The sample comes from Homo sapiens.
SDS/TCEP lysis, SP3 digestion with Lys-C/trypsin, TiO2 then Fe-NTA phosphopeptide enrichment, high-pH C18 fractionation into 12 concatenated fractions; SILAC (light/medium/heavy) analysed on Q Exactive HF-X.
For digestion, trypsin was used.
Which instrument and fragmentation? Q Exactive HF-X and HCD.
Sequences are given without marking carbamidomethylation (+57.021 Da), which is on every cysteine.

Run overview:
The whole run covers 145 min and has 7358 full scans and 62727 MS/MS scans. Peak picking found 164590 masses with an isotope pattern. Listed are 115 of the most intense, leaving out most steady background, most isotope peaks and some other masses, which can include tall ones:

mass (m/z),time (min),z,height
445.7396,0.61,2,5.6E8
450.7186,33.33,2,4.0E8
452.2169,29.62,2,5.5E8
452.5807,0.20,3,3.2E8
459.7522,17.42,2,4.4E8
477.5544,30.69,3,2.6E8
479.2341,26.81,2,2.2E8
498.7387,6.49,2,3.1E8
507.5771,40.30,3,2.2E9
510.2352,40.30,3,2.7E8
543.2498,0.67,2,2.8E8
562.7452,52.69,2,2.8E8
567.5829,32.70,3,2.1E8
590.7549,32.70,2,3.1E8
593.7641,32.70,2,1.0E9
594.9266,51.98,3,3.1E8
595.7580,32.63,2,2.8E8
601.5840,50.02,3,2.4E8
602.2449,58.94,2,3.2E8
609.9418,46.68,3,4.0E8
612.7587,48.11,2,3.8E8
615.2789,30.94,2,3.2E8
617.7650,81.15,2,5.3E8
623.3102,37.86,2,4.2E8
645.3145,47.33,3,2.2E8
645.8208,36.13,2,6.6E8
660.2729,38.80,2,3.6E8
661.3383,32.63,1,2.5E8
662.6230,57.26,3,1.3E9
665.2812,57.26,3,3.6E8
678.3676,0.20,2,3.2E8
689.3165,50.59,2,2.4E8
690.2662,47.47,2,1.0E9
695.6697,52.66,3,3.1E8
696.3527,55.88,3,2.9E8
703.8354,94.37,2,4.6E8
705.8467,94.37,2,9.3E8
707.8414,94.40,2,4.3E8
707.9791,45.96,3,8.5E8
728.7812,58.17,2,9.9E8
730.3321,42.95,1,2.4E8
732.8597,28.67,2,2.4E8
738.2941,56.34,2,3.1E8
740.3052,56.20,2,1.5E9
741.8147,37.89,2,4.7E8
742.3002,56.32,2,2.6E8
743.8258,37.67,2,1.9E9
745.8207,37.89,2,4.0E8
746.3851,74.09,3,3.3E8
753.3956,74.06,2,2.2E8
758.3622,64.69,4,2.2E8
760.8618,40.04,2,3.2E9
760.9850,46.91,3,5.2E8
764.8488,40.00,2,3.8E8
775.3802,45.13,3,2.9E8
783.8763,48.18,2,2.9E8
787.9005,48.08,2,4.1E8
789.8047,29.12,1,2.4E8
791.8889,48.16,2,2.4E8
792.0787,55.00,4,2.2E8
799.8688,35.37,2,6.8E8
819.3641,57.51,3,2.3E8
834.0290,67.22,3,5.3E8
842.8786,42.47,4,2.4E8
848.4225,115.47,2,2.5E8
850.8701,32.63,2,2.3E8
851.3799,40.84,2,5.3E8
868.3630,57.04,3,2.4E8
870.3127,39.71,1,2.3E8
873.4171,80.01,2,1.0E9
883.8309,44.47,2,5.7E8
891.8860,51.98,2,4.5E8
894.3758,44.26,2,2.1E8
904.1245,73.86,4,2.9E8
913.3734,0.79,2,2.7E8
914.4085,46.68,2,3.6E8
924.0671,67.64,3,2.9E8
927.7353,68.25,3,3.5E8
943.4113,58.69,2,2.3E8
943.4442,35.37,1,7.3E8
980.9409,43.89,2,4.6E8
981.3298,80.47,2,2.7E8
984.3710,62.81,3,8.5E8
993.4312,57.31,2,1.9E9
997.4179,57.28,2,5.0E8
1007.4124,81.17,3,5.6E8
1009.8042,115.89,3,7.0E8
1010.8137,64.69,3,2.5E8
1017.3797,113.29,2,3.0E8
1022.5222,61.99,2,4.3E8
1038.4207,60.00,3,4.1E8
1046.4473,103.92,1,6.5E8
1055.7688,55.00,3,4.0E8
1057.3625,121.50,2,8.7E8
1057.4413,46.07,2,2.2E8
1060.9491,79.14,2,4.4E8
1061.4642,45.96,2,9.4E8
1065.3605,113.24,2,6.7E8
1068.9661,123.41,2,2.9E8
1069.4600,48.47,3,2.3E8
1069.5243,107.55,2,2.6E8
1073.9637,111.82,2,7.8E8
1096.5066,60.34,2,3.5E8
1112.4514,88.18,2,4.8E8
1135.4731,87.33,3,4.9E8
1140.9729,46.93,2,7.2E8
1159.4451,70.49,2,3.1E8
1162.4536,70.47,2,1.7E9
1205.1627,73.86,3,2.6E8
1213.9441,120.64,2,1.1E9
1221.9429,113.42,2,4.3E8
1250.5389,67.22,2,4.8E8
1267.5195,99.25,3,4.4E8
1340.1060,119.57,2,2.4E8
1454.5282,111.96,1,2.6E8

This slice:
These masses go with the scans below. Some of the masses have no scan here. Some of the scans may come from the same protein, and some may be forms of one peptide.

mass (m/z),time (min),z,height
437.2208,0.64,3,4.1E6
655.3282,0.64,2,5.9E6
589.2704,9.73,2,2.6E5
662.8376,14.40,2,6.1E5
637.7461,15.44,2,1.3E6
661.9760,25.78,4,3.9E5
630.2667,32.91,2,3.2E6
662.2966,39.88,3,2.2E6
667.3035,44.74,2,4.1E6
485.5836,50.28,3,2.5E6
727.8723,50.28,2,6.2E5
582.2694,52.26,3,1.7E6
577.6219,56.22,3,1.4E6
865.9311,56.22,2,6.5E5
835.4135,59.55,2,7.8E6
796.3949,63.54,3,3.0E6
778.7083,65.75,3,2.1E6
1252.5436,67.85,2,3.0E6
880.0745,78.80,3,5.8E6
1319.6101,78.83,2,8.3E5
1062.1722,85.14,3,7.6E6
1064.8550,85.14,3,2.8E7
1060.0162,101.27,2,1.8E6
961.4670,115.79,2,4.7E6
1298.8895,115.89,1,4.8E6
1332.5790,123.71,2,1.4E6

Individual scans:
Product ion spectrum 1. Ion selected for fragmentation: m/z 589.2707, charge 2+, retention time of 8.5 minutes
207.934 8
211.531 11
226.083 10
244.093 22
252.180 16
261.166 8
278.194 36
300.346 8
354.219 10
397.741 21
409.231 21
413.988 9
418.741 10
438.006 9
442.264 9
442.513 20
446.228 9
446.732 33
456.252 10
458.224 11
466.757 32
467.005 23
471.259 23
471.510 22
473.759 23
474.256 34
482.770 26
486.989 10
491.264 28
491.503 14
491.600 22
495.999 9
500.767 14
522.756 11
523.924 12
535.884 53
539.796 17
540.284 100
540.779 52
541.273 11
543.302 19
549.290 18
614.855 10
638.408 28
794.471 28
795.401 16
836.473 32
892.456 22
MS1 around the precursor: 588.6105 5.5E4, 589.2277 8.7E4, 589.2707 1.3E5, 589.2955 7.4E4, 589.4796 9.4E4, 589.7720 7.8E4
Top candidate: DQES(ph)PK(+4)MPR(+6)
P(correct): 99%
Also possible: -
Fragment annotation: 540.28 -> prec-H3PO4++, 278.19 -> y2, 836.47 -> y7-H3PO4, 638.41 -> y5, 482.77 -> y8-H3PO4++, 244.09 -> b2, 409.23 -> y3, 522.76 -> y8-H2O++, 418.74 -> y7-H3PO4++, 354.22 -> y6-H3PO4++, 226.08 -> b2-H2O, 261.17 -> y2-NH3

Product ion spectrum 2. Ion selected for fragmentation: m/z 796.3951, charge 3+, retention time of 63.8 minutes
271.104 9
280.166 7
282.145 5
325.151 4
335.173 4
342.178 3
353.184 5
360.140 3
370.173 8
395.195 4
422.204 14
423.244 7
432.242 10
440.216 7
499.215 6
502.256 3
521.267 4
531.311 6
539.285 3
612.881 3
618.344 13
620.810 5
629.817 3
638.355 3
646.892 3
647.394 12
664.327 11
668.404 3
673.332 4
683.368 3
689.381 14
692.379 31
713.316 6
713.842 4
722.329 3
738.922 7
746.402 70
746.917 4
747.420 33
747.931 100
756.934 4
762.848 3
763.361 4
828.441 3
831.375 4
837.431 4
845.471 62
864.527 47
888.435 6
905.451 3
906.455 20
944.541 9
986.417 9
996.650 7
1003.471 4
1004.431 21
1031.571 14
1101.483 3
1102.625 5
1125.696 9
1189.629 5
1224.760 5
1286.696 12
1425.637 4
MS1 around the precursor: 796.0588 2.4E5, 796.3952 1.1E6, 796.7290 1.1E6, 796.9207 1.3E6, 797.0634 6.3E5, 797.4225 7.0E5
Top candidate: unknown

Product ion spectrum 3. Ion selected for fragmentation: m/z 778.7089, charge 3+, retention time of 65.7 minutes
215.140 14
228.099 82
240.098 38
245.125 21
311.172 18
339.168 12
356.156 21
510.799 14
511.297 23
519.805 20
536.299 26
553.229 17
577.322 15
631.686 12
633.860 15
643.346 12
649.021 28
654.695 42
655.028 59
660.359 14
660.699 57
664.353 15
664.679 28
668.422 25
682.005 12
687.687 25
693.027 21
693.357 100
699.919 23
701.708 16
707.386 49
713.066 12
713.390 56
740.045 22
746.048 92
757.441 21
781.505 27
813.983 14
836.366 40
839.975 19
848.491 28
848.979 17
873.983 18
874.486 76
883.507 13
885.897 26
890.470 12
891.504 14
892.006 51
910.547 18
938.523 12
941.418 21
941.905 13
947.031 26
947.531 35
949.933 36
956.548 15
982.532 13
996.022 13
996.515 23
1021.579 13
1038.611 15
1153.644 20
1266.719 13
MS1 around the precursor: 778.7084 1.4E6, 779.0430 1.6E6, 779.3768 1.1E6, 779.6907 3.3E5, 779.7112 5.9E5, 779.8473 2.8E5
Top candidate: S(ph)ASQSS(ph)LDK(+4)LDQELK(+4)EQQK(+4)
P(correct): 50%
Also possible: SAS(ph)QSS(ph)LDK(+4)LDQELK(+4)EQQK(+4) - 40%; S(ph)ASQS(ph)SLDK(+4)LDQELK(+4)EQQK(+4) - 5%
The peaks do not settle the modification site.
Fragment annotation (best match): 746.05 -> prec-H3PO4+++, 228.10 -> b3-H3PO4, 892.01 -> y15-H3PO4++, 848.49 -> y14-H3PO4++, 781.51 -> y6, 536.30 -> y4, 668.42 -> y5, 699.92 -> y11++, 996.52 -> y16-NH3++, 511.30 -> y8-NH3++, 757.44 -> y12++, 356.16 -> b4-H3PO4, 1153.64 -> y9, 519.81 -> y8++, 910.55 -> y7, 633.86 -> y10++, 1038.61 -> y8, 577.32 -> y9++, 813.98 -> y13++, 510.80 -> y8-H2O++, 1266.72 -> y10, 1021.58 -> y8-NH3, 996.02 -> y16-H2O++

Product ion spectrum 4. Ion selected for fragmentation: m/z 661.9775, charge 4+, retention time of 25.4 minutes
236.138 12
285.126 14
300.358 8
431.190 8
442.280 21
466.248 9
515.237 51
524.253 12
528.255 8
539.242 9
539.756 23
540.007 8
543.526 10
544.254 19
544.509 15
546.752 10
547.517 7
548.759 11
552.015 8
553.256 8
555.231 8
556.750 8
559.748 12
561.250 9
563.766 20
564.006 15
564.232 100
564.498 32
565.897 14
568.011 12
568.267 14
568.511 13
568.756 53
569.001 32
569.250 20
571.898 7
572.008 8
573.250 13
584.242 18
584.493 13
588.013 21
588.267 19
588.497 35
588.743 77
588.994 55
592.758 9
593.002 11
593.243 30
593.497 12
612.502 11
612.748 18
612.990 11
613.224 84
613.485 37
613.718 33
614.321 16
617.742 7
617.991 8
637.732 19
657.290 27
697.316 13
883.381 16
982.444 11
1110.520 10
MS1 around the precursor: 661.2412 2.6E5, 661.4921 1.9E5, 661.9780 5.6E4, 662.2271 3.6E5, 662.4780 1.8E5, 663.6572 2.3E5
Top candidate: unassigned

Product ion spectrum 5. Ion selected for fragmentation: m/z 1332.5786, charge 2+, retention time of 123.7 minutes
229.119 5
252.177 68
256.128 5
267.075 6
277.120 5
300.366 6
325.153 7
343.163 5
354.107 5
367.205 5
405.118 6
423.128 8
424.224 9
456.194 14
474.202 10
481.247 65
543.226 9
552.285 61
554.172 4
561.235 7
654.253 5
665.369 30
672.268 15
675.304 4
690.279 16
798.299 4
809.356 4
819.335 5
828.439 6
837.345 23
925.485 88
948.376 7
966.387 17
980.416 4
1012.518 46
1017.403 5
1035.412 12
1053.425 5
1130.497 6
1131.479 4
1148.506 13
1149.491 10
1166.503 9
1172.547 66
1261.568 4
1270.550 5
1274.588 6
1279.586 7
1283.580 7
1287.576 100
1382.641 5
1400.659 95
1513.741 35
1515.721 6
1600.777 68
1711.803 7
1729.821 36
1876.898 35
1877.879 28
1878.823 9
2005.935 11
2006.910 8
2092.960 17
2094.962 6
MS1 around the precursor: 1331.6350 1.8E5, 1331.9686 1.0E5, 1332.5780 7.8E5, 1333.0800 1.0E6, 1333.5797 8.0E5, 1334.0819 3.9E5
Top candidate: S(ph)VSSMSEFESLLDCSPYLAGGDAR(+6)
P(correct): 50%
Also possible: SVS(ph)SMSEFESLLDCSPYLAGGDAR(+6) - 35%; SVSS(ph)MSEFESLLDCSPYLAGGDAR(+6) - 5%
The peaks do not settle the modification site.
Fragment annotation (best match): 1287.58 -> y12, 1400.66 -> y13, 925.49 -> y9, 252.18 -> y2, 1600.78 -> y15, 1172.55 -> y11, 481.25 -> y5, 552.29 -> y6, 1012.52 -> y10, 1729.82 -> y16, 1513.74 -> y14, 1876.90 -> y17, 665.37 -> y7, 837.35 -> b8-H3PO4, 966.39 -> b9-H3PO4, 2092.96 -> y19, 690.28 -> b7-H3PO4, 2005.94 -> y18, 474.20 -> b5-H3PO4, 1166.50 -> b11-H3PO4, 424.22 -> y4, 423.13 -> b4-H2O, 561.24 -> b6-H3PO4, 1279.59 -> b12-H3PO4, 1283.58 -> prec-H3PO4++, 1711.80 -> y16-H2O, 267.08 -> b2, 828.44 -> y8, 277.12 -> int EF, 1053.43 -> b10-H3PO4, 229.12 -> int LD, 1382.64 -> y13-H2O, 1270.55 -> y12-NH3, 367.21 -> y3, 343.16 -> b4-H3PO4, 354.11 -> b3, 256.13 -> b3-H3PO4, 554.17 -> b5-H2O

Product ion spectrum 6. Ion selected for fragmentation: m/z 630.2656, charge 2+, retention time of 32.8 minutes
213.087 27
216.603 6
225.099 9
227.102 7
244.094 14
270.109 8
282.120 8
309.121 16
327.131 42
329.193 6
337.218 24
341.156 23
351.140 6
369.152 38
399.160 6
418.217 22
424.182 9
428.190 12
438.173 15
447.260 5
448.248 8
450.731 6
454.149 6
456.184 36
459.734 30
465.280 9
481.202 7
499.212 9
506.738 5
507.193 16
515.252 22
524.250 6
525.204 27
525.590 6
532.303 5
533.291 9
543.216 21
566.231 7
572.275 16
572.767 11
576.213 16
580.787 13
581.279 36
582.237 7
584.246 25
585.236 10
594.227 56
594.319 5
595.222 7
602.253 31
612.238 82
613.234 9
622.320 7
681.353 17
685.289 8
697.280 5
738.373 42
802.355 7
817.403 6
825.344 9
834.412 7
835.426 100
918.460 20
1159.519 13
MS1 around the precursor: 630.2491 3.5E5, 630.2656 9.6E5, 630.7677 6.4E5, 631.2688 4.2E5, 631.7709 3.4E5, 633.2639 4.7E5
Top candidate: GGET(ph)PGSEQWK(+4)
P(correct): 99%
Also possible: -
Fragment annotation: 835.43 -> y7, 327.13 -> b4-H3PO4, 738.37 -> y6, 581.28 -> prec-H3PO4++, 459.73 -> y8-H3PO4++, 337.22 -> y2, 418.22 -> y7++, 918.46 -> y8-H3PO4, 681.35 -> y5, 244.09 -> b3, 465.28 -> y3, 825.34 -> b9-H3PO4, 499.21 -> int PGSEQ, 424.18 -> b5-H3PO4, 448.25 -> y3-NH3, 481.20 -> b6-H3PO4, 697.28 -> b8-H3PO4, 594.32 -> y4

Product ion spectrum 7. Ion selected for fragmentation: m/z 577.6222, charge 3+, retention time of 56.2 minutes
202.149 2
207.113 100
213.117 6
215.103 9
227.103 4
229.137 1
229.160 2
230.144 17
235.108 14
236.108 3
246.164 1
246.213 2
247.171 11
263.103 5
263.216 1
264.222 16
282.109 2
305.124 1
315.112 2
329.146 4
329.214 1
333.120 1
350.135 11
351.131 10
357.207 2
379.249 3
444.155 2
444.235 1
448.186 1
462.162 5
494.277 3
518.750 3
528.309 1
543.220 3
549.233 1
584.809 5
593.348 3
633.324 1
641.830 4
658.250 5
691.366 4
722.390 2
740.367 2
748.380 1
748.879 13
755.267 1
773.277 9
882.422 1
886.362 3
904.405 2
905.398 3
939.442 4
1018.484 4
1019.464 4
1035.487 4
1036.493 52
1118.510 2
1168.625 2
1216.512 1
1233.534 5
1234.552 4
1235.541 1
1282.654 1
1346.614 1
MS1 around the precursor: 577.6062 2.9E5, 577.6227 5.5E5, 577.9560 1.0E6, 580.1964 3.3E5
Top candidate: SFDVNK(+4)PGCEVDDLK(+4)
P(correct): 99%
Also possible: -
Fragment annotation: 207.11 -> a2, 1036.49 -> y9, 264.22 -> y2, 235.11 -> b2, 748.88 -> y13++, 247.17 -> int NK(+4), 350.14 -> b3, 215.10 -> int DV, 263.10 -> int FD, 584.81 -> y10++, 658.25 -> int PGCEVD, 939.44 -> y8, 329.15 -> int DVN, 691.37 -> y12++, 1018.48 -> y9-H2O, 641.83 -> y11++, 1019.46 -> y9-NH3, 379.25 -> y3, 494.28 -> y4, 518.75 -> y9++, 593.35 -> y5, 444.16 -> int PGCE, 740.37 -> y13-NH3++, 1168.63 -> y10, 722.39 -> y6, 315.11 -> int PGC, 246.21 -> y2-H2O, 1282.65 -> y11, 882.42 -> y7, 633.32 -> y11-NH3++

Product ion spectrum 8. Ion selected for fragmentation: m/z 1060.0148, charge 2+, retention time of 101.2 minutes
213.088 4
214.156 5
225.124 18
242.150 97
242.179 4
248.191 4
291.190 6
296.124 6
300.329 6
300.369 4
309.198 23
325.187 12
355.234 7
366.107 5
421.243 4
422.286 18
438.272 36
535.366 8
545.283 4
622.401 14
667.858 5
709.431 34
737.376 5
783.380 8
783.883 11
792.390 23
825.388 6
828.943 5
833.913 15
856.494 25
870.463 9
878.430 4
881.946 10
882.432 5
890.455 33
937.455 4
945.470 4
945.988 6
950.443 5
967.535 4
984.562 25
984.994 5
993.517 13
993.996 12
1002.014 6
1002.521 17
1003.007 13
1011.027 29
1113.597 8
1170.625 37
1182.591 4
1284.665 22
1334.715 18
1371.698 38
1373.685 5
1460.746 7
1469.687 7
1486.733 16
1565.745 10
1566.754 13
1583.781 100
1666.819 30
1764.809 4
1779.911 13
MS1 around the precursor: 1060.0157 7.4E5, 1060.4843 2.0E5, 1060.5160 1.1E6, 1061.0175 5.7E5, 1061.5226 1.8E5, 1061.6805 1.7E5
Top candidate: LQIT(ph)PDSNGEQFSSLIQR(+6)
P(correct): 99%
Also possible: -
Fragment annotation: 1583.78 -> y14, 242.15 -> b2, 1371.70 -> y12, 1170.63 -> y10, 438.27 -> b4-H3PO4, 709.43 -> y6, 890.46 -> y16-H3PO4++, 1666.82 -> y15-H3PO4, 1011.03 -> prec-H3PO4++, 984.56 -> y8, 856.49 -> y7, 792.39 -> y14++, 309.20 -> y2, 1284.67 -> y11, 422.29 -> y3, 225.12 -> b2-NH3, 1486.73 -> y13, 833.91 -> y15-H3PO4++, 622.40 -> y5, 1566.75 -> y14-NH3, 1779.91 -> y16-H3PO4, 783.88 -> y14-NH3++, 1565.75 -> y14-H2O, 535.37 -> y4, 783.38 -> y14-H2O++, 1113.60 -> y9, 355.23 -> b3, 1469.69 -> y13-NH3, 291.19 -> y2-H2O, 737.38 -> b7-H3PO4, 214.16 -> a2, 1764.81 -> y15, 213.09 -> int PD, 967.54 -> y8-NH3

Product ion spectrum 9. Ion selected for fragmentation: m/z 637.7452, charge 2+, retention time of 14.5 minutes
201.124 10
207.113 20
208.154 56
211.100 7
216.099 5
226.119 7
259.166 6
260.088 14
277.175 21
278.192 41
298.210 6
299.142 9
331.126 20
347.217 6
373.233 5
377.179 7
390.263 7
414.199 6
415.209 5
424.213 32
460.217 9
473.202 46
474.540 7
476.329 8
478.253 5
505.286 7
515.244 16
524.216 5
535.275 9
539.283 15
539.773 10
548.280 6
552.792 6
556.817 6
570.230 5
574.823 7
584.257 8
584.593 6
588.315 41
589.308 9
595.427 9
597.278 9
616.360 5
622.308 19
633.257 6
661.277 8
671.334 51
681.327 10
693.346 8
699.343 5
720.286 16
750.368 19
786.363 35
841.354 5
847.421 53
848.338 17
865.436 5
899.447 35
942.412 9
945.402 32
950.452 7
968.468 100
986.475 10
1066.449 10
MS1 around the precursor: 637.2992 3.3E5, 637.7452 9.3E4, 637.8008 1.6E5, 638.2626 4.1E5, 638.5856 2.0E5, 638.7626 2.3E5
Top candidate: SFTCS(ph)SSAEGR(+6)
P(correct): 30%
Also possible: SFT(ph)CSSSAEGR(+6) - 10%; SFTCSS(ph)SAEGR(+6) - 10%; S(ph)FTCSSSAEGR(+6) - 5%
The peaks do not settle the modification site.
Fragment annotation (best match): 207.11 -> a2, 681.33 -> y7-H3PO4, 942.41 -> y9-H3PO4, 841.35 -> y8-H3PO4

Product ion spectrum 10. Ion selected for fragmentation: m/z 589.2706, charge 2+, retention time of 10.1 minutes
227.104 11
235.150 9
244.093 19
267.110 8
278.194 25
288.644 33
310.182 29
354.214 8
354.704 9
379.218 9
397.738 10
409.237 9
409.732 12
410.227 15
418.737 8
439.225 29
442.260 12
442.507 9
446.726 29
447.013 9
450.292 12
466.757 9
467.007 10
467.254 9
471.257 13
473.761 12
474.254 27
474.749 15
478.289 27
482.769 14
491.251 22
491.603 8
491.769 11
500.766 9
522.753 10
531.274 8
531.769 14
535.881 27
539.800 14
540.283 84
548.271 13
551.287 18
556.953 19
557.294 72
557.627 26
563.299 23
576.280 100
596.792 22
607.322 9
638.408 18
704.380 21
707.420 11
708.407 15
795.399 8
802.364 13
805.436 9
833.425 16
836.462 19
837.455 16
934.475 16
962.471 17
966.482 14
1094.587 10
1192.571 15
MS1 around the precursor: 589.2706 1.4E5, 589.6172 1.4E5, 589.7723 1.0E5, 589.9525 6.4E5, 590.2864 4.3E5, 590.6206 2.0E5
Same precursor as scan 1, but 2 min later. Shared peaks include that scan's b2, y2, y3 and y5.
Top candidate: DQES(ph)PK(+4)MPR(+6)
P(correct): 99%
Also possible: -
Fragment annotation: 540.28 -> prec-H3PO4++, 278.19 -> y2, 836.46 -> y7-H3PO4, 244.09 -> b2, 638.41 -> y5, 482.77 -> y8-H3PO4++, 802.36 -> b7-H3PO4, 707.42 -> y6-H3PO4, 522.75 -> y8-H2O++, 409.24 -> y3, 354.21 -> y6-H3PO4++, 418.74 -> y7-H3PO4++

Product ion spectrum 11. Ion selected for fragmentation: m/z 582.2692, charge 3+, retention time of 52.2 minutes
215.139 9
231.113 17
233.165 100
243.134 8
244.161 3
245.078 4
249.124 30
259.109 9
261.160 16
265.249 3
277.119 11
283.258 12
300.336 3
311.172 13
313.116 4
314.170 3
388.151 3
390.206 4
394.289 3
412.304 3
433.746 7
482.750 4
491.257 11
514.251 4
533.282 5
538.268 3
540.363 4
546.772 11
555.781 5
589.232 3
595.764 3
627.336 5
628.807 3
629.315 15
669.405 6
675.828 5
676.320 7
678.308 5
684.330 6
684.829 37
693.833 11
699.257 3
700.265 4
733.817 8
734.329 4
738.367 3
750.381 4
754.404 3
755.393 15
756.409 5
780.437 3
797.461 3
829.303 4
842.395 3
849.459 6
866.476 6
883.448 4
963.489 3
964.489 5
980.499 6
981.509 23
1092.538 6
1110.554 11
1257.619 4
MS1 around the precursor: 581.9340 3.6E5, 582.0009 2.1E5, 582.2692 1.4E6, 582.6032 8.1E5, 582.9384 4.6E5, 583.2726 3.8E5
Top candidate: FIEFEDS(ph)QEQEK(+4)K(+4)
P(correct): 99%
Also possible: -
Fragment annotation: 233.17 -> a2, 249.12 -> int EF-CO, 981.51 -> y8-H3PO4, 261.16 -> b2, 629.32 -> y10-H3PO4++, 283.26 -> y2, 693.83 -> y11-H3PO4++, 277.12 -> int EF, 491.26 -> y8-H3PO4++, 1110.55 -> y9-H3PO4, 259.11 -> int EF-H2O, 215.14 -> int IE-CO, 733.82 -> y11-H2O++, 243.13 -> int IE, 433.75 -> y7-H3PO4++, 669.41 -> y5, 866.48 -> y7-H3PO4, 555.78 -> y9-H3PO4++, 678.31 -> y10++, 750.38 -> y12-H3PO4++, 540.36 -> y4, 390.21 -> b3, 245.08 -> int ED, 1257.62 -> y10-H3PO4, 412.30 -> y3, 394.29 -> y3-H2O, 265.25 -> y2-H2O, 797.46 -> y6, 780.44 -> y6-NH3, 595.76 -> y9-H2O++

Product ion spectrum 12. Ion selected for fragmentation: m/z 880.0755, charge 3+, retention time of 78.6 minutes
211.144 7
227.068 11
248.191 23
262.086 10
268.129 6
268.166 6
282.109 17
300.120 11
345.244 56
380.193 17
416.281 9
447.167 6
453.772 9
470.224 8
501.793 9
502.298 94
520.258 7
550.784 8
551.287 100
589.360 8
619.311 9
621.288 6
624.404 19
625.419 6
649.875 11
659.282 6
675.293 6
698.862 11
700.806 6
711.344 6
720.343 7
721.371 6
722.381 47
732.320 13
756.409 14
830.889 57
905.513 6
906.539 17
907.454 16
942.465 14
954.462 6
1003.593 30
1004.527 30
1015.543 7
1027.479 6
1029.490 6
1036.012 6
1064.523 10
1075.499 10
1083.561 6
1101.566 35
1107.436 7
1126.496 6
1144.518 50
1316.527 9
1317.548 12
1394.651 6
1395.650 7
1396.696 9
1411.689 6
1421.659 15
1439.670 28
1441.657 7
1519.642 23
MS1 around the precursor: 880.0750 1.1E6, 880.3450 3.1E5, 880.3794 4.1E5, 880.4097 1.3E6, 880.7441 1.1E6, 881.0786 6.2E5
Top candidate: DSPLGPCR(+6)GES(ph)PPTPPGQPPIS(ph)PK(+4)
P(correct): 90%
Also possible: -
Fragment annotation: 551.29 -> y10++, 502.30 -> y10-H3PO4++, 1144.52 -> b11-H3PO4, 722.38 -> y6, 1101.57 -> y10, 1003.59 -> y10-H3PO4, 1439.67 -> b14-H3PO4, 248.19 -> y2, 1519.64 -> b14-H2O, 624.40 -> y6-H3PO4, 282.11 -> b3-H2O, 380.19 -> int PPGQ, 906.54 -> y9-H3PO4, 907.45 -> y8, 698.86 -> y13++, 300.12 -> b3, 649.88 -> y13-H3PO4++, 1064.52 -> y20-H3PO4++, 1075.50 -> b10, 453.77 -> y9-H3PO4++, 470.22 -> b5, 211.14 -> int PL, 720.34 -> b14-H3PO4++, 621.29 -> b12-H3PO4++, 1083.56 -> y10-H2O, 268.17 -> int PLG, 1036.01 -> y19-H3PO4++

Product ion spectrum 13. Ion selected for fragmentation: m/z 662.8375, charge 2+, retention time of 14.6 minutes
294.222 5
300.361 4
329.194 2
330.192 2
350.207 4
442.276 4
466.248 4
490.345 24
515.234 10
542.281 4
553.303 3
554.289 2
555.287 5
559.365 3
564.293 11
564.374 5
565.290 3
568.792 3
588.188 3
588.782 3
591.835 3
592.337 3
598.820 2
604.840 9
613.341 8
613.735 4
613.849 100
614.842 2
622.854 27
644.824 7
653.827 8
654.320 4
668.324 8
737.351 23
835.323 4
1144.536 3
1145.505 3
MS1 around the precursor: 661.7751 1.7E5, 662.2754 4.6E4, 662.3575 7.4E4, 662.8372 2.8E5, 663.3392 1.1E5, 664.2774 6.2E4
Top candidate: STTTR(+6)DS(ph)PVLR(+6)
P(correct): 99%
Also possible: -
Fragment annotation: 613.85 -> prec-H3PO4++, 490.35 -> y4, 737.35 -> b7-H3PO4, 653.83 -> prec-H2O++, 668.32 -> b6, 294.22 -> y2, 654.32 -> prec-NH3++, 835.32 -> b7, 559.37 -> y5-H3PO4, 553.30 -> b5, 1144.54 -> b10, 568.79 -> y9++

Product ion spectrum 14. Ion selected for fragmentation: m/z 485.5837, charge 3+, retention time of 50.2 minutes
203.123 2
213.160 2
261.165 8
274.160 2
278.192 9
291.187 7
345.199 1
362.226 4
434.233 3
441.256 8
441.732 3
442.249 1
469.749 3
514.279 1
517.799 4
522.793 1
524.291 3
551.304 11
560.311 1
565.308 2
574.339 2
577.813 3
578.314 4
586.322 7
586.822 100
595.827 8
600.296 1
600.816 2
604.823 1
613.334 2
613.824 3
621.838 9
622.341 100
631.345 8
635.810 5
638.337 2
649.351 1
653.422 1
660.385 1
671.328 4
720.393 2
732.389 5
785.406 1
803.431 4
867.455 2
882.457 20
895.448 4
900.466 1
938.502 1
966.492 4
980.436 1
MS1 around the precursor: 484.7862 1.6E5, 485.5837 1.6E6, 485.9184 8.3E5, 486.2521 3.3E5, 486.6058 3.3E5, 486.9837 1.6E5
Top candidate: LAAGR(+6)PFNT(ph)YPR(+6)
P(correct): 99%
Also possible: -
Fragment annotation: 622.34 -> y11-H3PO4++, 586.82 -> y10-H3PO4++, 882.46 -> y7-H3PO4, 551.30 -> y9-H3PO4++, 278.19 -> y2, 261.17 -> y2-NH3, 441.26 -> y3, 291.19 -> int AGR(+6), 635.81 -> y10++, 362.23 -> int AAGR(+6), 671.33 -> y11++, 524.29 -> y4-H3PO4, 441.73 -> y7-H3PO4++, 638.34 -> y5-H3PO4, 600.30 -> y9++, 785.41 -> y6-H3PO4, 980.44 -> y7, 522.79 -> y8-H3PO4++

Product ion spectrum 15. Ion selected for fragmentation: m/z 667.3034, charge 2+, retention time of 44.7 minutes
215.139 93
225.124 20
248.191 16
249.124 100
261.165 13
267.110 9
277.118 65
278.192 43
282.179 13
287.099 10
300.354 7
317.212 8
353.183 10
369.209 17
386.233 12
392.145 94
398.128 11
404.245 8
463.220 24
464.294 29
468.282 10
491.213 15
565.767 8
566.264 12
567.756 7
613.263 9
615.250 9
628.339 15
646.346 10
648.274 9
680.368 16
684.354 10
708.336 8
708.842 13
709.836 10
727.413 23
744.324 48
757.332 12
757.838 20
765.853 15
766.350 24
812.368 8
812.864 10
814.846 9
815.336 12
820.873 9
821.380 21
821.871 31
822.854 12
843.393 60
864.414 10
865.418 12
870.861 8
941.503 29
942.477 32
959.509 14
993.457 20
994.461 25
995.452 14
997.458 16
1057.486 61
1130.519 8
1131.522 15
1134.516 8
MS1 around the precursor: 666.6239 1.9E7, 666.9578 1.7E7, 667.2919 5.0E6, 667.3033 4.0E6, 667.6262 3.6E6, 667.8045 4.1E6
Top candidate: FEDVVNQSS(ph)PK(+4)
P(correct): 90%
Also possible: FEDVVNQS(ph)SPK(+4) - 5%
The peaks do not settle the modification site.
Fragment annotation (best match): 249.12 -> a2, 392.15 -> b3, 277.12 -> b2, 1057.49 -> y9, 843.39 -> y7, 744.32 -> y6, 463.22 -> y8-NH3++, 248.19 -> y2, 491.21 -> b4, 959.51 -> y9-H3PO4, 646.35 -> y6-H3PO4, 317.21 -> y3-H3PO4, 404.25 -> y4-H3PO4

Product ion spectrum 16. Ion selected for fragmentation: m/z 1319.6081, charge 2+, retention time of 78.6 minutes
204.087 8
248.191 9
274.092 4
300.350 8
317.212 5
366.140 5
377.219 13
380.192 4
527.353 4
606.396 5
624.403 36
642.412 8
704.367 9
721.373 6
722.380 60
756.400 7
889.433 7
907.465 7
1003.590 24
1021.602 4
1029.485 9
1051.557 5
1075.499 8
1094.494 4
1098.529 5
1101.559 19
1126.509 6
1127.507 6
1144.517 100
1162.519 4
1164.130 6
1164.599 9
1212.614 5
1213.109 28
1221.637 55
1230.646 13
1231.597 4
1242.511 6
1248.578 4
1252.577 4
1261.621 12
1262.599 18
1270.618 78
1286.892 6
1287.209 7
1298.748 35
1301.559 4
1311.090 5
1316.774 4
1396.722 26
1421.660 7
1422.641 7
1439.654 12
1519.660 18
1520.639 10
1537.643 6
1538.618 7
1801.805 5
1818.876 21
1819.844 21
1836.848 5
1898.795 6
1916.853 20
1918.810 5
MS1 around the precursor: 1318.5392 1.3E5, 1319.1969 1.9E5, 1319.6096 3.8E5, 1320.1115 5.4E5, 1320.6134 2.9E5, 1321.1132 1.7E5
The same neutral mass as scan 12, at another charge and at about the same time. Shared peaks include scan 12's b10, y2, y6, y8 and y10.
Top candidate: DSPLGPCR(+6)GES(ph)PPTPPGQPPIS(ph)PK(+4)
P(correct): 90%
Also possible: -
Fragment annotation: 1144.52 -> b11-H3PO4, 1270.62 -> prec-H3PO4++, 722.38 -> y6, 624.40 -> y6-H3PO4, 1298.75 -> y13-H3PO4, 1213.11 -> y23-H3PO4++, 1396.72 -> y13, 1003.59 -> y10-H3PO4, 1818.88 -> b18-H3PO4, 1916.85 -> b18, 1101.56 -> y10, 1519.66 -> b14-H2O, 1439.65 -> b14-H3PO4, 1520.64 -> b14-NH3, 248.19 -> y2, 704.37 -> y6-H2O, 1075.50 -> b10, 889.43 -> b8, 907.47 -> y8, 1898.80 -> b18-H2O, 1537.64 -> b14, 1242.51 -> b11, 1311.09 -> prec-NH3++, 317.21 -> y3-H3PO4, 380.19 -> int PPGQ, 527.35 -> y5-H3PO4

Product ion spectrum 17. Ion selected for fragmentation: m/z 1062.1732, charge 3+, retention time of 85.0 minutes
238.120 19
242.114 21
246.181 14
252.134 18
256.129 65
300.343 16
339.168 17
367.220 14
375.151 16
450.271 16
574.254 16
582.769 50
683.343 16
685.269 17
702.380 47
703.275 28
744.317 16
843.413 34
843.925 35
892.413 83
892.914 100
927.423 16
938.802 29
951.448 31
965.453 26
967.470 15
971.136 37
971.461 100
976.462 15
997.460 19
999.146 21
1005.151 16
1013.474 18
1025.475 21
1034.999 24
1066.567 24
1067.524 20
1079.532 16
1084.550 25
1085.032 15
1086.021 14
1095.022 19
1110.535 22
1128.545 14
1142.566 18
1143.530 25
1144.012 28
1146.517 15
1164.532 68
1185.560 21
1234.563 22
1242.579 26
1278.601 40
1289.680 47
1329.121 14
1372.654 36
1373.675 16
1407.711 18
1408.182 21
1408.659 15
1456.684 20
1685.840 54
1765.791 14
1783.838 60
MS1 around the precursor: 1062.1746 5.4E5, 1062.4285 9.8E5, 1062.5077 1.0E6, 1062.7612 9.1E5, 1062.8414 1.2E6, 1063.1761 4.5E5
Top candidate: ATTPASTANSDVATIPTDT(ph)PLKEENEGFVK
P(correct): 80%
Also possible: ATTPASTANSDVATIPT(ph)DTPLKEENEGFVK - 10%
The peaks do not settle the modification site.
Fragment annotation (best match): 892.91 -> y15++ M+1, 892.41 -> y15++, 256.13 -> b3-H2O, 1783.84 -> y15, 1685.84 -> y15-H3PO4, 1289.68 -> y11, 843.41 -> y15-H3PO4++, 951.45 -> y8, 1242.58 -> y22++, 1084.55 -> y19++, 1035.00 -> y18++, 1185.56 -> y21++, 683.34 -> b8-H2O, 450.27 -> y4, 1079.53 -> y9, 246.18 -> y2, 1765.79 -> y15-H2O

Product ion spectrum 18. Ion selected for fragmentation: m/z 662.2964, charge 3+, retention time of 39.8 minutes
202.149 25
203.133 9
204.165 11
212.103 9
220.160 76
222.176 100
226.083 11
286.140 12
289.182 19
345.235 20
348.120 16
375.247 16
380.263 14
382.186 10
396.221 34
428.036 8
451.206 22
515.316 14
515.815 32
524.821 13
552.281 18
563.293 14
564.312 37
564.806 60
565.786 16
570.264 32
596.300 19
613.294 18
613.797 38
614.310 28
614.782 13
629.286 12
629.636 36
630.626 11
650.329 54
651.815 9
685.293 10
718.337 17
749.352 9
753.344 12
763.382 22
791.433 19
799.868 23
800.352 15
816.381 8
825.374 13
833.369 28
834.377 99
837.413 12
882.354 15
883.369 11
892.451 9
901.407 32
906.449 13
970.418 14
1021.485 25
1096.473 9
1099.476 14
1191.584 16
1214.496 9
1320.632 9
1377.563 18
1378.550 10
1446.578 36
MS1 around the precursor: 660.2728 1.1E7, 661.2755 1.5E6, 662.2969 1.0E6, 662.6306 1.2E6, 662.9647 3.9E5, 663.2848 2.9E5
Top candidate: SK(+4)S(ph)YDEGLDDYR(+6)EDAK(+4)
P(correct): 99%
Also possible: -
Fragment annotation: 222.18 -> y2, 834.38 -> y14-H3PO4++, 220.16 -> b2, 629.64 -> prec-H3PO4+++, 396.22 -> y6++, 570.26 -> int DYR(+6)E, 833.37 -> b14-H3PO4++, 1021.49 -> y8, 202.15 -> b2-H2O, 799.87 -> y13++, 289.18 -> b3-H3PO4, 791.43 -> y6, 596.30 -> y10++, 718.34 -> y12++, 1191.58 -> y10, 882.35 -> b14++, 906.45 -> y7, 286.14 -> int GLD, 753.34 -> b7-H3PO4, 204.17 -> y2-H2O, 883.37 -> y14++, 1096.47 -> b10-H3PO4, 203.13 -> b2-NH3, 1320.63 -> y11, 651.82 -> y11-H2O++

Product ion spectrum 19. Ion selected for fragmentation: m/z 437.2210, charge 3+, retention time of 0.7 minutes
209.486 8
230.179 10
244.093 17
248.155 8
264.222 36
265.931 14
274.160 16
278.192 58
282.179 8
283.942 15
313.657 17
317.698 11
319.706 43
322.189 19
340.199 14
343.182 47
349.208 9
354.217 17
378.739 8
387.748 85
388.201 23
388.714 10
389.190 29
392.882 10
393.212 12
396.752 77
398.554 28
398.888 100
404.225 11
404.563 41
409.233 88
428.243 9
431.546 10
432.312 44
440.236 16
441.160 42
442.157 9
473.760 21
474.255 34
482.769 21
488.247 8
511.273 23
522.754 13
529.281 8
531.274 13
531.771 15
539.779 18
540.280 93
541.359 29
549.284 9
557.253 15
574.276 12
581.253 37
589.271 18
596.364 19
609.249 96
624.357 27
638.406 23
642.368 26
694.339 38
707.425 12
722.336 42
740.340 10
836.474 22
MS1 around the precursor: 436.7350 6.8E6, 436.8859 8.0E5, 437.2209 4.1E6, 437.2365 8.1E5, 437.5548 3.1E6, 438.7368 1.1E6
Against scan 1, the neutral mass is about 132.11 Da heavier. The peaks in common include scan 1's y2, y3 and y5.
Top candidate: K(+4)DQES(ph)PK(+4)MPR(+6)
P(correct): 99%
Also possible: -
Fragment annotation: 540.28 -> y9-H3PO4++, 409.23 -> y3, 278.19 -> y2, 319.71 -> y5++, 404.56 -> prec-H3PO4+++, 638.41 -> y5, 836.47 -> y7-H3PO4, 482.77 -> y8-H3PO4++, 589.27 -> y9++, 354.22 -> y6-H3PO4++, 522.75 -> y8-H2O++, 707.43 -> y6-H3PO4, 574.28 -> b5-H3PO4, 431.55 -> prec-NH3+++, 248.16 -> b2

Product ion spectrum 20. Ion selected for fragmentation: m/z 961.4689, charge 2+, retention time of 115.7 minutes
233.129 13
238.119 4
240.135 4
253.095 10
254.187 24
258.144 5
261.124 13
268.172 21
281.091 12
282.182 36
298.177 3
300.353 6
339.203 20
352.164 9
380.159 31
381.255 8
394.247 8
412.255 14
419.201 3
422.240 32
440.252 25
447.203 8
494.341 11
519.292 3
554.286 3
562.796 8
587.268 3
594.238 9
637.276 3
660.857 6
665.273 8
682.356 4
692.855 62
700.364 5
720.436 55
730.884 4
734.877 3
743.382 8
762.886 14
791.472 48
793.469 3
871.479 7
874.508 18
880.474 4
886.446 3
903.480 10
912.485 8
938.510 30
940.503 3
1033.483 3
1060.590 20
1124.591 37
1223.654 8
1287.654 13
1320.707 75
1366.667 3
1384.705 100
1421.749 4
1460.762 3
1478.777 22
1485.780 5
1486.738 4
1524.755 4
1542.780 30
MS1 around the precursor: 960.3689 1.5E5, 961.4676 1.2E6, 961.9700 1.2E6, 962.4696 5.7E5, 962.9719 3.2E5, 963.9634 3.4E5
Top candidate: S(ph)LVGTPYWM(ox)APELISR(+6)
P(correct): 99%
Also possible: -
Fragment annotation: 1384.71 -> y11, 1320.71 -> y11-CH4SO, 692.86 -> y11++, 720.44 -> y6, 791.47 -> y7, 1124.59 -> y9, 282.18 -> b3-H3PO4, 380.16 -> b3, 938.51 -> y8, 1542.78 -> y13, 440.25 -> b5-H3PO4, 1478.78 -> y13-CH4SO, 268.17 -> y2, 1060.59 -> y9-CH4SO, 339.20 -> b4-H3PO4, 874.51 -> y8-CH4SO, 762.89 -> y13-H2O++, 261.12 -> int PY, 233.13 -> int PY-CO, 1287.65 -> y10, 281.09 -> b2, 494.34 -> y4, 253.10 -> a2, 352.16 -> a3, 594.24 -> int PYWM(ox), 665.27 -> int PYWM(ox)A, 562.80 -> y9++, 912.49 -> prec-H3PO4++, 447.20 -> int PYW, 381.26 -> y3, 1223.65 -> y10-CH4SO, 743.38 -> y12++, 660.86 -> y11-CH4SO++, 258.14 -> int VGT, 700.36 -> b7-H3PO4, 1524.76 -> y13-H2O, 240.14 -> int VGT-H2O, 1421.75 -> y12-CH4SO, 554.29 -> y9-NH3++, 886.45 -> b8-H3PO4, 1033.48 -> b9-H3PO4

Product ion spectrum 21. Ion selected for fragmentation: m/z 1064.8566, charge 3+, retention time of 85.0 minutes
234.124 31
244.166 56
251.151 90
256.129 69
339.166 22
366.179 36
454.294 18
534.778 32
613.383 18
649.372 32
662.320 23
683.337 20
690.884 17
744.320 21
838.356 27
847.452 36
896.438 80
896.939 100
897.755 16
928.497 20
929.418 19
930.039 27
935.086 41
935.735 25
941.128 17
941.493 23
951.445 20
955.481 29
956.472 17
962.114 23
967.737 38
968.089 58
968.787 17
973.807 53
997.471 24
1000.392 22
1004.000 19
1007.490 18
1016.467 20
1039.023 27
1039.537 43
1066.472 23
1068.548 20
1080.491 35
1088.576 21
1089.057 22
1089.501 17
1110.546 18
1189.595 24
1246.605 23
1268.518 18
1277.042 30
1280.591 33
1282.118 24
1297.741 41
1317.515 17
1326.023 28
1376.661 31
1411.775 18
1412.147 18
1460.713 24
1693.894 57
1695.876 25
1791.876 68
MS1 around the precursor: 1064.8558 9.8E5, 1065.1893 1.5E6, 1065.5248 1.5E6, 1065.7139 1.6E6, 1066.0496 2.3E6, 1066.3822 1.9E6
Top candidate: ATTPASTANSDVATIPTDT(ph)PLK(+4)EENEGFVK(+4)
P(correct): 85%
Also possible: -
Fragment annotation: 896.94 -> y15++ M+1, 896.44 -> y15++, 256.13 -> b3-H2O, 1791.88 -> y15, 1693.89 -> y15-H3PO4, 1297.74 -> y11, 847.45 -> y15-H3PO4++, 649.37 -> y11++, 955.48 -> y8, 1039.02 -> y18++, 1460.71 -> y12-H2O, 1189.60 -> y21++, 1282.12 -> y23++, 1246.61 -> y22++, 1088.58 -> y19++, 683.34 -> b8-H2O, 1110.55 -> b22-H2O++, 454.29 -> y4, 690.88 -> y12-H3PO4++

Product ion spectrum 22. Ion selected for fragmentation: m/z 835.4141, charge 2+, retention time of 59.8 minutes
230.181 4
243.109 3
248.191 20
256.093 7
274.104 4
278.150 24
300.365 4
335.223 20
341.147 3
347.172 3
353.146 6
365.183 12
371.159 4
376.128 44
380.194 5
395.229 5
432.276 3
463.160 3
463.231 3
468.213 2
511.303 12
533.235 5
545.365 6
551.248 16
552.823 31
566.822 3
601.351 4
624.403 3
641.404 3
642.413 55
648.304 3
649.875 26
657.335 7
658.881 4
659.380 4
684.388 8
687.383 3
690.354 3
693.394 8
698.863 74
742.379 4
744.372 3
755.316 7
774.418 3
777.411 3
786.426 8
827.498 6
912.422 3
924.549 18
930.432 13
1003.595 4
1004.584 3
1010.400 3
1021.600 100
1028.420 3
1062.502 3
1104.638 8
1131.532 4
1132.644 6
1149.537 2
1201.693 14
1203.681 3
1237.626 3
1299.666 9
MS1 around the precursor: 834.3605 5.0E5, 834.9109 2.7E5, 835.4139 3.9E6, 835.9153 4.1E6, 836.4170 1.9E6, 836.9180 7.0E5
Top candidate: GESPPT(ph)PPGQPPISPK(+4)
P(correct): 99%
Also possible: -
Fragment annotation: 1021.60 -> y10, 698.86 -> y13++, 642.41 -> y6, 376.13 -> int PPT(ph), 552.82 -> y11-H3PO4++, 649.88 -> y13-H3PO4++, 335.22 -> y3, 248.19 -> y2, 924.55 -> y9, 551.25 -> b6-H3PO4, 1201.69 -> y12-H3PO4, 930.43 -> b10-H3PO4, 511.30 -> y10++, 1299.67 -> y12, 1104.64 -> y11-H3PO4, 786.43 -> prec-H3PO4++, 693.39 -> y14-H3PO4++, 256.09 -> b3-H2O, 827.50 -> y8, 353.15 -> b4-H2O, 545.37 -> y5, 380.19 -> int PPGQ, 395.23 -> int PPIS, 1003.60 -> y10-H2O, 371.16 -> b4, 274.10 -> b3, 230.18 -> y2-H2O, 601.35 -> y12-H3PO4++, 742.38 -> y14++, 1004.58 -> y10-NH3, 624.40 -> y6-H2O, 463.16 -> int SPPT(ph), 690.35 -> y13-NH3++, 1028.42 -> b10, 1010.40 -> b10-H2O, 1237.63 -> b13-H3PO4, 648.30 -> b7-H3PO4, 468.21 -> b5

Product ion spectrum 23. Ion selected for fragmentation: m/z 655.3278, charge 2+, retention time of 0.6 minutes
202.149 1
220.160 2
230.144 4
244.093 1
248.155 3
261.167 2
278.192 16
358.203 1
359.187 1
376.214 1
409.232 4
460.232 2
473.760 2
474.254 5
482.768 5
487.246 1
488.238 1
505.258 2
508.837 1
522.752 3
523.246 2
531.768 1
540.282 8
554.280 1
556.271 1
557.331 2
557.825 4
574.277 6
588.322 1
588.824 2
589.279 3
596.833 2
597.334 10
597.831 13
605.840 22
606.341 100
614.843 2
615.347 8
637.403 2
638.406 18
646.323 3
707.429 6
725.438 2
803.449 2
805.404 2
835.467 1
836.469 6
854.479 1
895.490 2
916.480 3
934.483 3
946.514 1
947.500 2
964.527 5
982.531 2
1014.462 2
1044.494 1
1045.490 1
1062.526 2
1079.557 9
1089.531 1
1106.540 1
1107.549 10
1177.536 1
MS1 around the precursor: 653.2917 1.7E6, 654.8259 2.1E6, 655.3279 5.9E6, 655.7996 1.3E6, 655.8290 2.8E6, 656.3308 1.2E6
The same neutral mass as scan 19, at another charge and at about the same time. The peaks in common include that scan's b2, y2, y3 and y5.
Top candidate: K(+4)DQES(ph)PK(+4)MPR(+6)
P(correct): 99%
Also possible: -
Fragment annotation: 606.34 -> prec-H3PO4++, 638.41 -> y5, 278.19 -> y2, 1079.56 -> y9-H3PO4, 540.28 -> y9-H3PO4++, 836.47 -> y7-H3PO4, 707.43 -> y6-H3PO4, 574.28 -> b5-H3PO4, 482.77 -> y8-H3PO4++, 964.53 -> y8-H3PO4, 409.23 -> y3, 230.14 -> b2-H2O, 934.48 -> b8-H3PO4, 248.16 -> b2, 646.32 -> prec-H2O++, 522.75 -> y8-H2O++, 523.25 -> y8-NH3++, 220.16 -> a2, 1014.46 -> b8-H2O, 805.40 -> y6, 505.26 -> b4, 803.45 -> b7-H3PO4, 261.17 -> y2-NH3, 376.21 -> b3, 1177.54 -> y9, 358.20 -> b3-H2O, 487.25 -> b4-H2O, 1045.49 -> y8-NH3, 1044.49 -> y8-H2O, 244.09 -> int DQ, 359.19 -> b3-NH3

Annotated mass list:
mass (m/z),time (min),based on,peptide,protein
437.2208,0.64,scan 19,K(+4)DQES(ph)PK(+4)MPR(+6),INPP5D
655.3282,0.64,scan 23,K(+4)DQES(ph)PK(+4)MPR(+6),INPP5D
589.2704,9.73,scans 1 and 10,DQES(ph)PK(+4)MPR(+6),INPP5D
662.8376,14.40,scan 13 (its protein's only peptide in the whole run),STTTR(+6)DS(ph)PVLR(+6),MTCL2 (rests on one peptide)
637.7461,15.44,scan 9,SFTCS(ph)SSAEGR(+6) (only a guess),"INPP5D, if the peptide is right"
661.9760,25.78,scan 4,unknown,-
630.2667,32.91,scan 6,GGET(ph)PGSEQWK(+4),SPAG9
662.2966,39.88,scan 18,SK(+4)S(ph)YDEGLDDYR(+6)EDAK(+4),ARHGAP21
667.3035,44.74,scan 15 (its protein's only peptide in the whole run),FEDVVNQSS(ph)PK(+4) (site uncertain),TIAL1 (rests on one peptide)
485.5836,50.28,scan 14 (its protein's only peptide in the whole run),LAAGR(+6)PFNT(ph)YPR(+6),PAK4 (rests on one peptide)
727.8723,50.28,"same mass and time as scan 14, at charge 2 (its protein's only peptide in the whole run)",LAAGR(+6)PFNT(ph)YPR(+6),PAK4 (rests on one peptide)
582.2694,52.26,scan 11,FIEFEDS(ph)QEQEK(+4)K(+4),SPAG9
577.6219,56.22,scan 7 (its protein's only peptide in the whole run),SFDVNK(+4)PGCEVDDLK(+4),EIF2S3B (or a close relative) (rests on one peptide)
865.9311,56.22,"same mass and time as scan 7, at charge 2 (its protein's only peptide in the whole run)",SFDVNK(+4)PGCEVDDLK(+4),EIF2S3B (or a close relative) (rests on one peptide)
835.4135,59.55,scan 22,GESPPT(ph)PPGQPPISPK(+4),INPP5D
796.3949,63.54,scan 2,unknown,-
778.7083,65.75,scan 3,S(ph)ASQSS(ph)LDK(+4)LDQELK(+4)EQQK(+4) (site uncertain),SPAG9
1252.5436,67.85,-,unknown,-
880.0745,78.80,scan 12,DSPLGPCR(+6)GES(ph)PPTPPGQPPIS(ph)PK(+4),INPP5D
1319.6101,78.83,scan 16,DSPLGPCR(+6)GES(ph)PPTPPGQPPIS(ph)PK(+4),INPP5D
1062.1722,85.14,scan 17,ATTPASTANSDVATIPTDT(ph)PLKEENEGFVK (site uncertain),SPAG9
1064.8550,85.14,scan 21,ATTPASTANSDVATIPTDT(ph)PLK(+4)EENEGFVK(+4),SPAG9
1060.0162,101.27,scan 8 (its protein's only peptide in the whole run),LQIT(ph)PDSNGEQFSSLIQR(+6),NEDD4L (rests on one peptide)
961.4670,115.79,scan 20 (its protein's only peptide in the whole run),S(ph)LVGTPYWM(ox)APELISR(+6),PAK4 (rests on one peptide)
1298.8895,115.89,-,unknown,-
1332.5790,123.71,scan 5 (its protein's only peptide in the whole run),S(ph)VSSMSEFESLLDCSPYLAGGDAR(+6) (site uncertain),MTCL2 (rests on one peptide)

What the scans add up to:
- Scans 1, 10, 12, 16, 19, 22 and 23: 4 peptides of Phosphatidylinositol 3,4,5-trisphosphate 5-phosphatase 1 (INPP5D, Q92835). These scans cover residues 950-973 and 1035-1044 of its 1189 residues. Scan 9 may belong here too.
- Scans 3, 6, 11, 17 and 21: 4 peptides of C-Jun-amino-terminal kinase-interacting protein 4 (SPAG9, O60271). These scans cover residues 103-115, 223-233, 274-303 and 728-746 of its 1321 residues.
- Scans 5 and 13: 2 peptides of Microtubule cross-linking factor 2 (MTCL2, O94964). These scans cover residues 1164-1187 and 1476-1486 of its 1661 residues.
- Scans 14 and 20: 2 peptides of Serine/threonine-protein kinase PAK 4 (PAK4, O96013). These scans cover residues 199-210 and 474-489 of its 591 residues.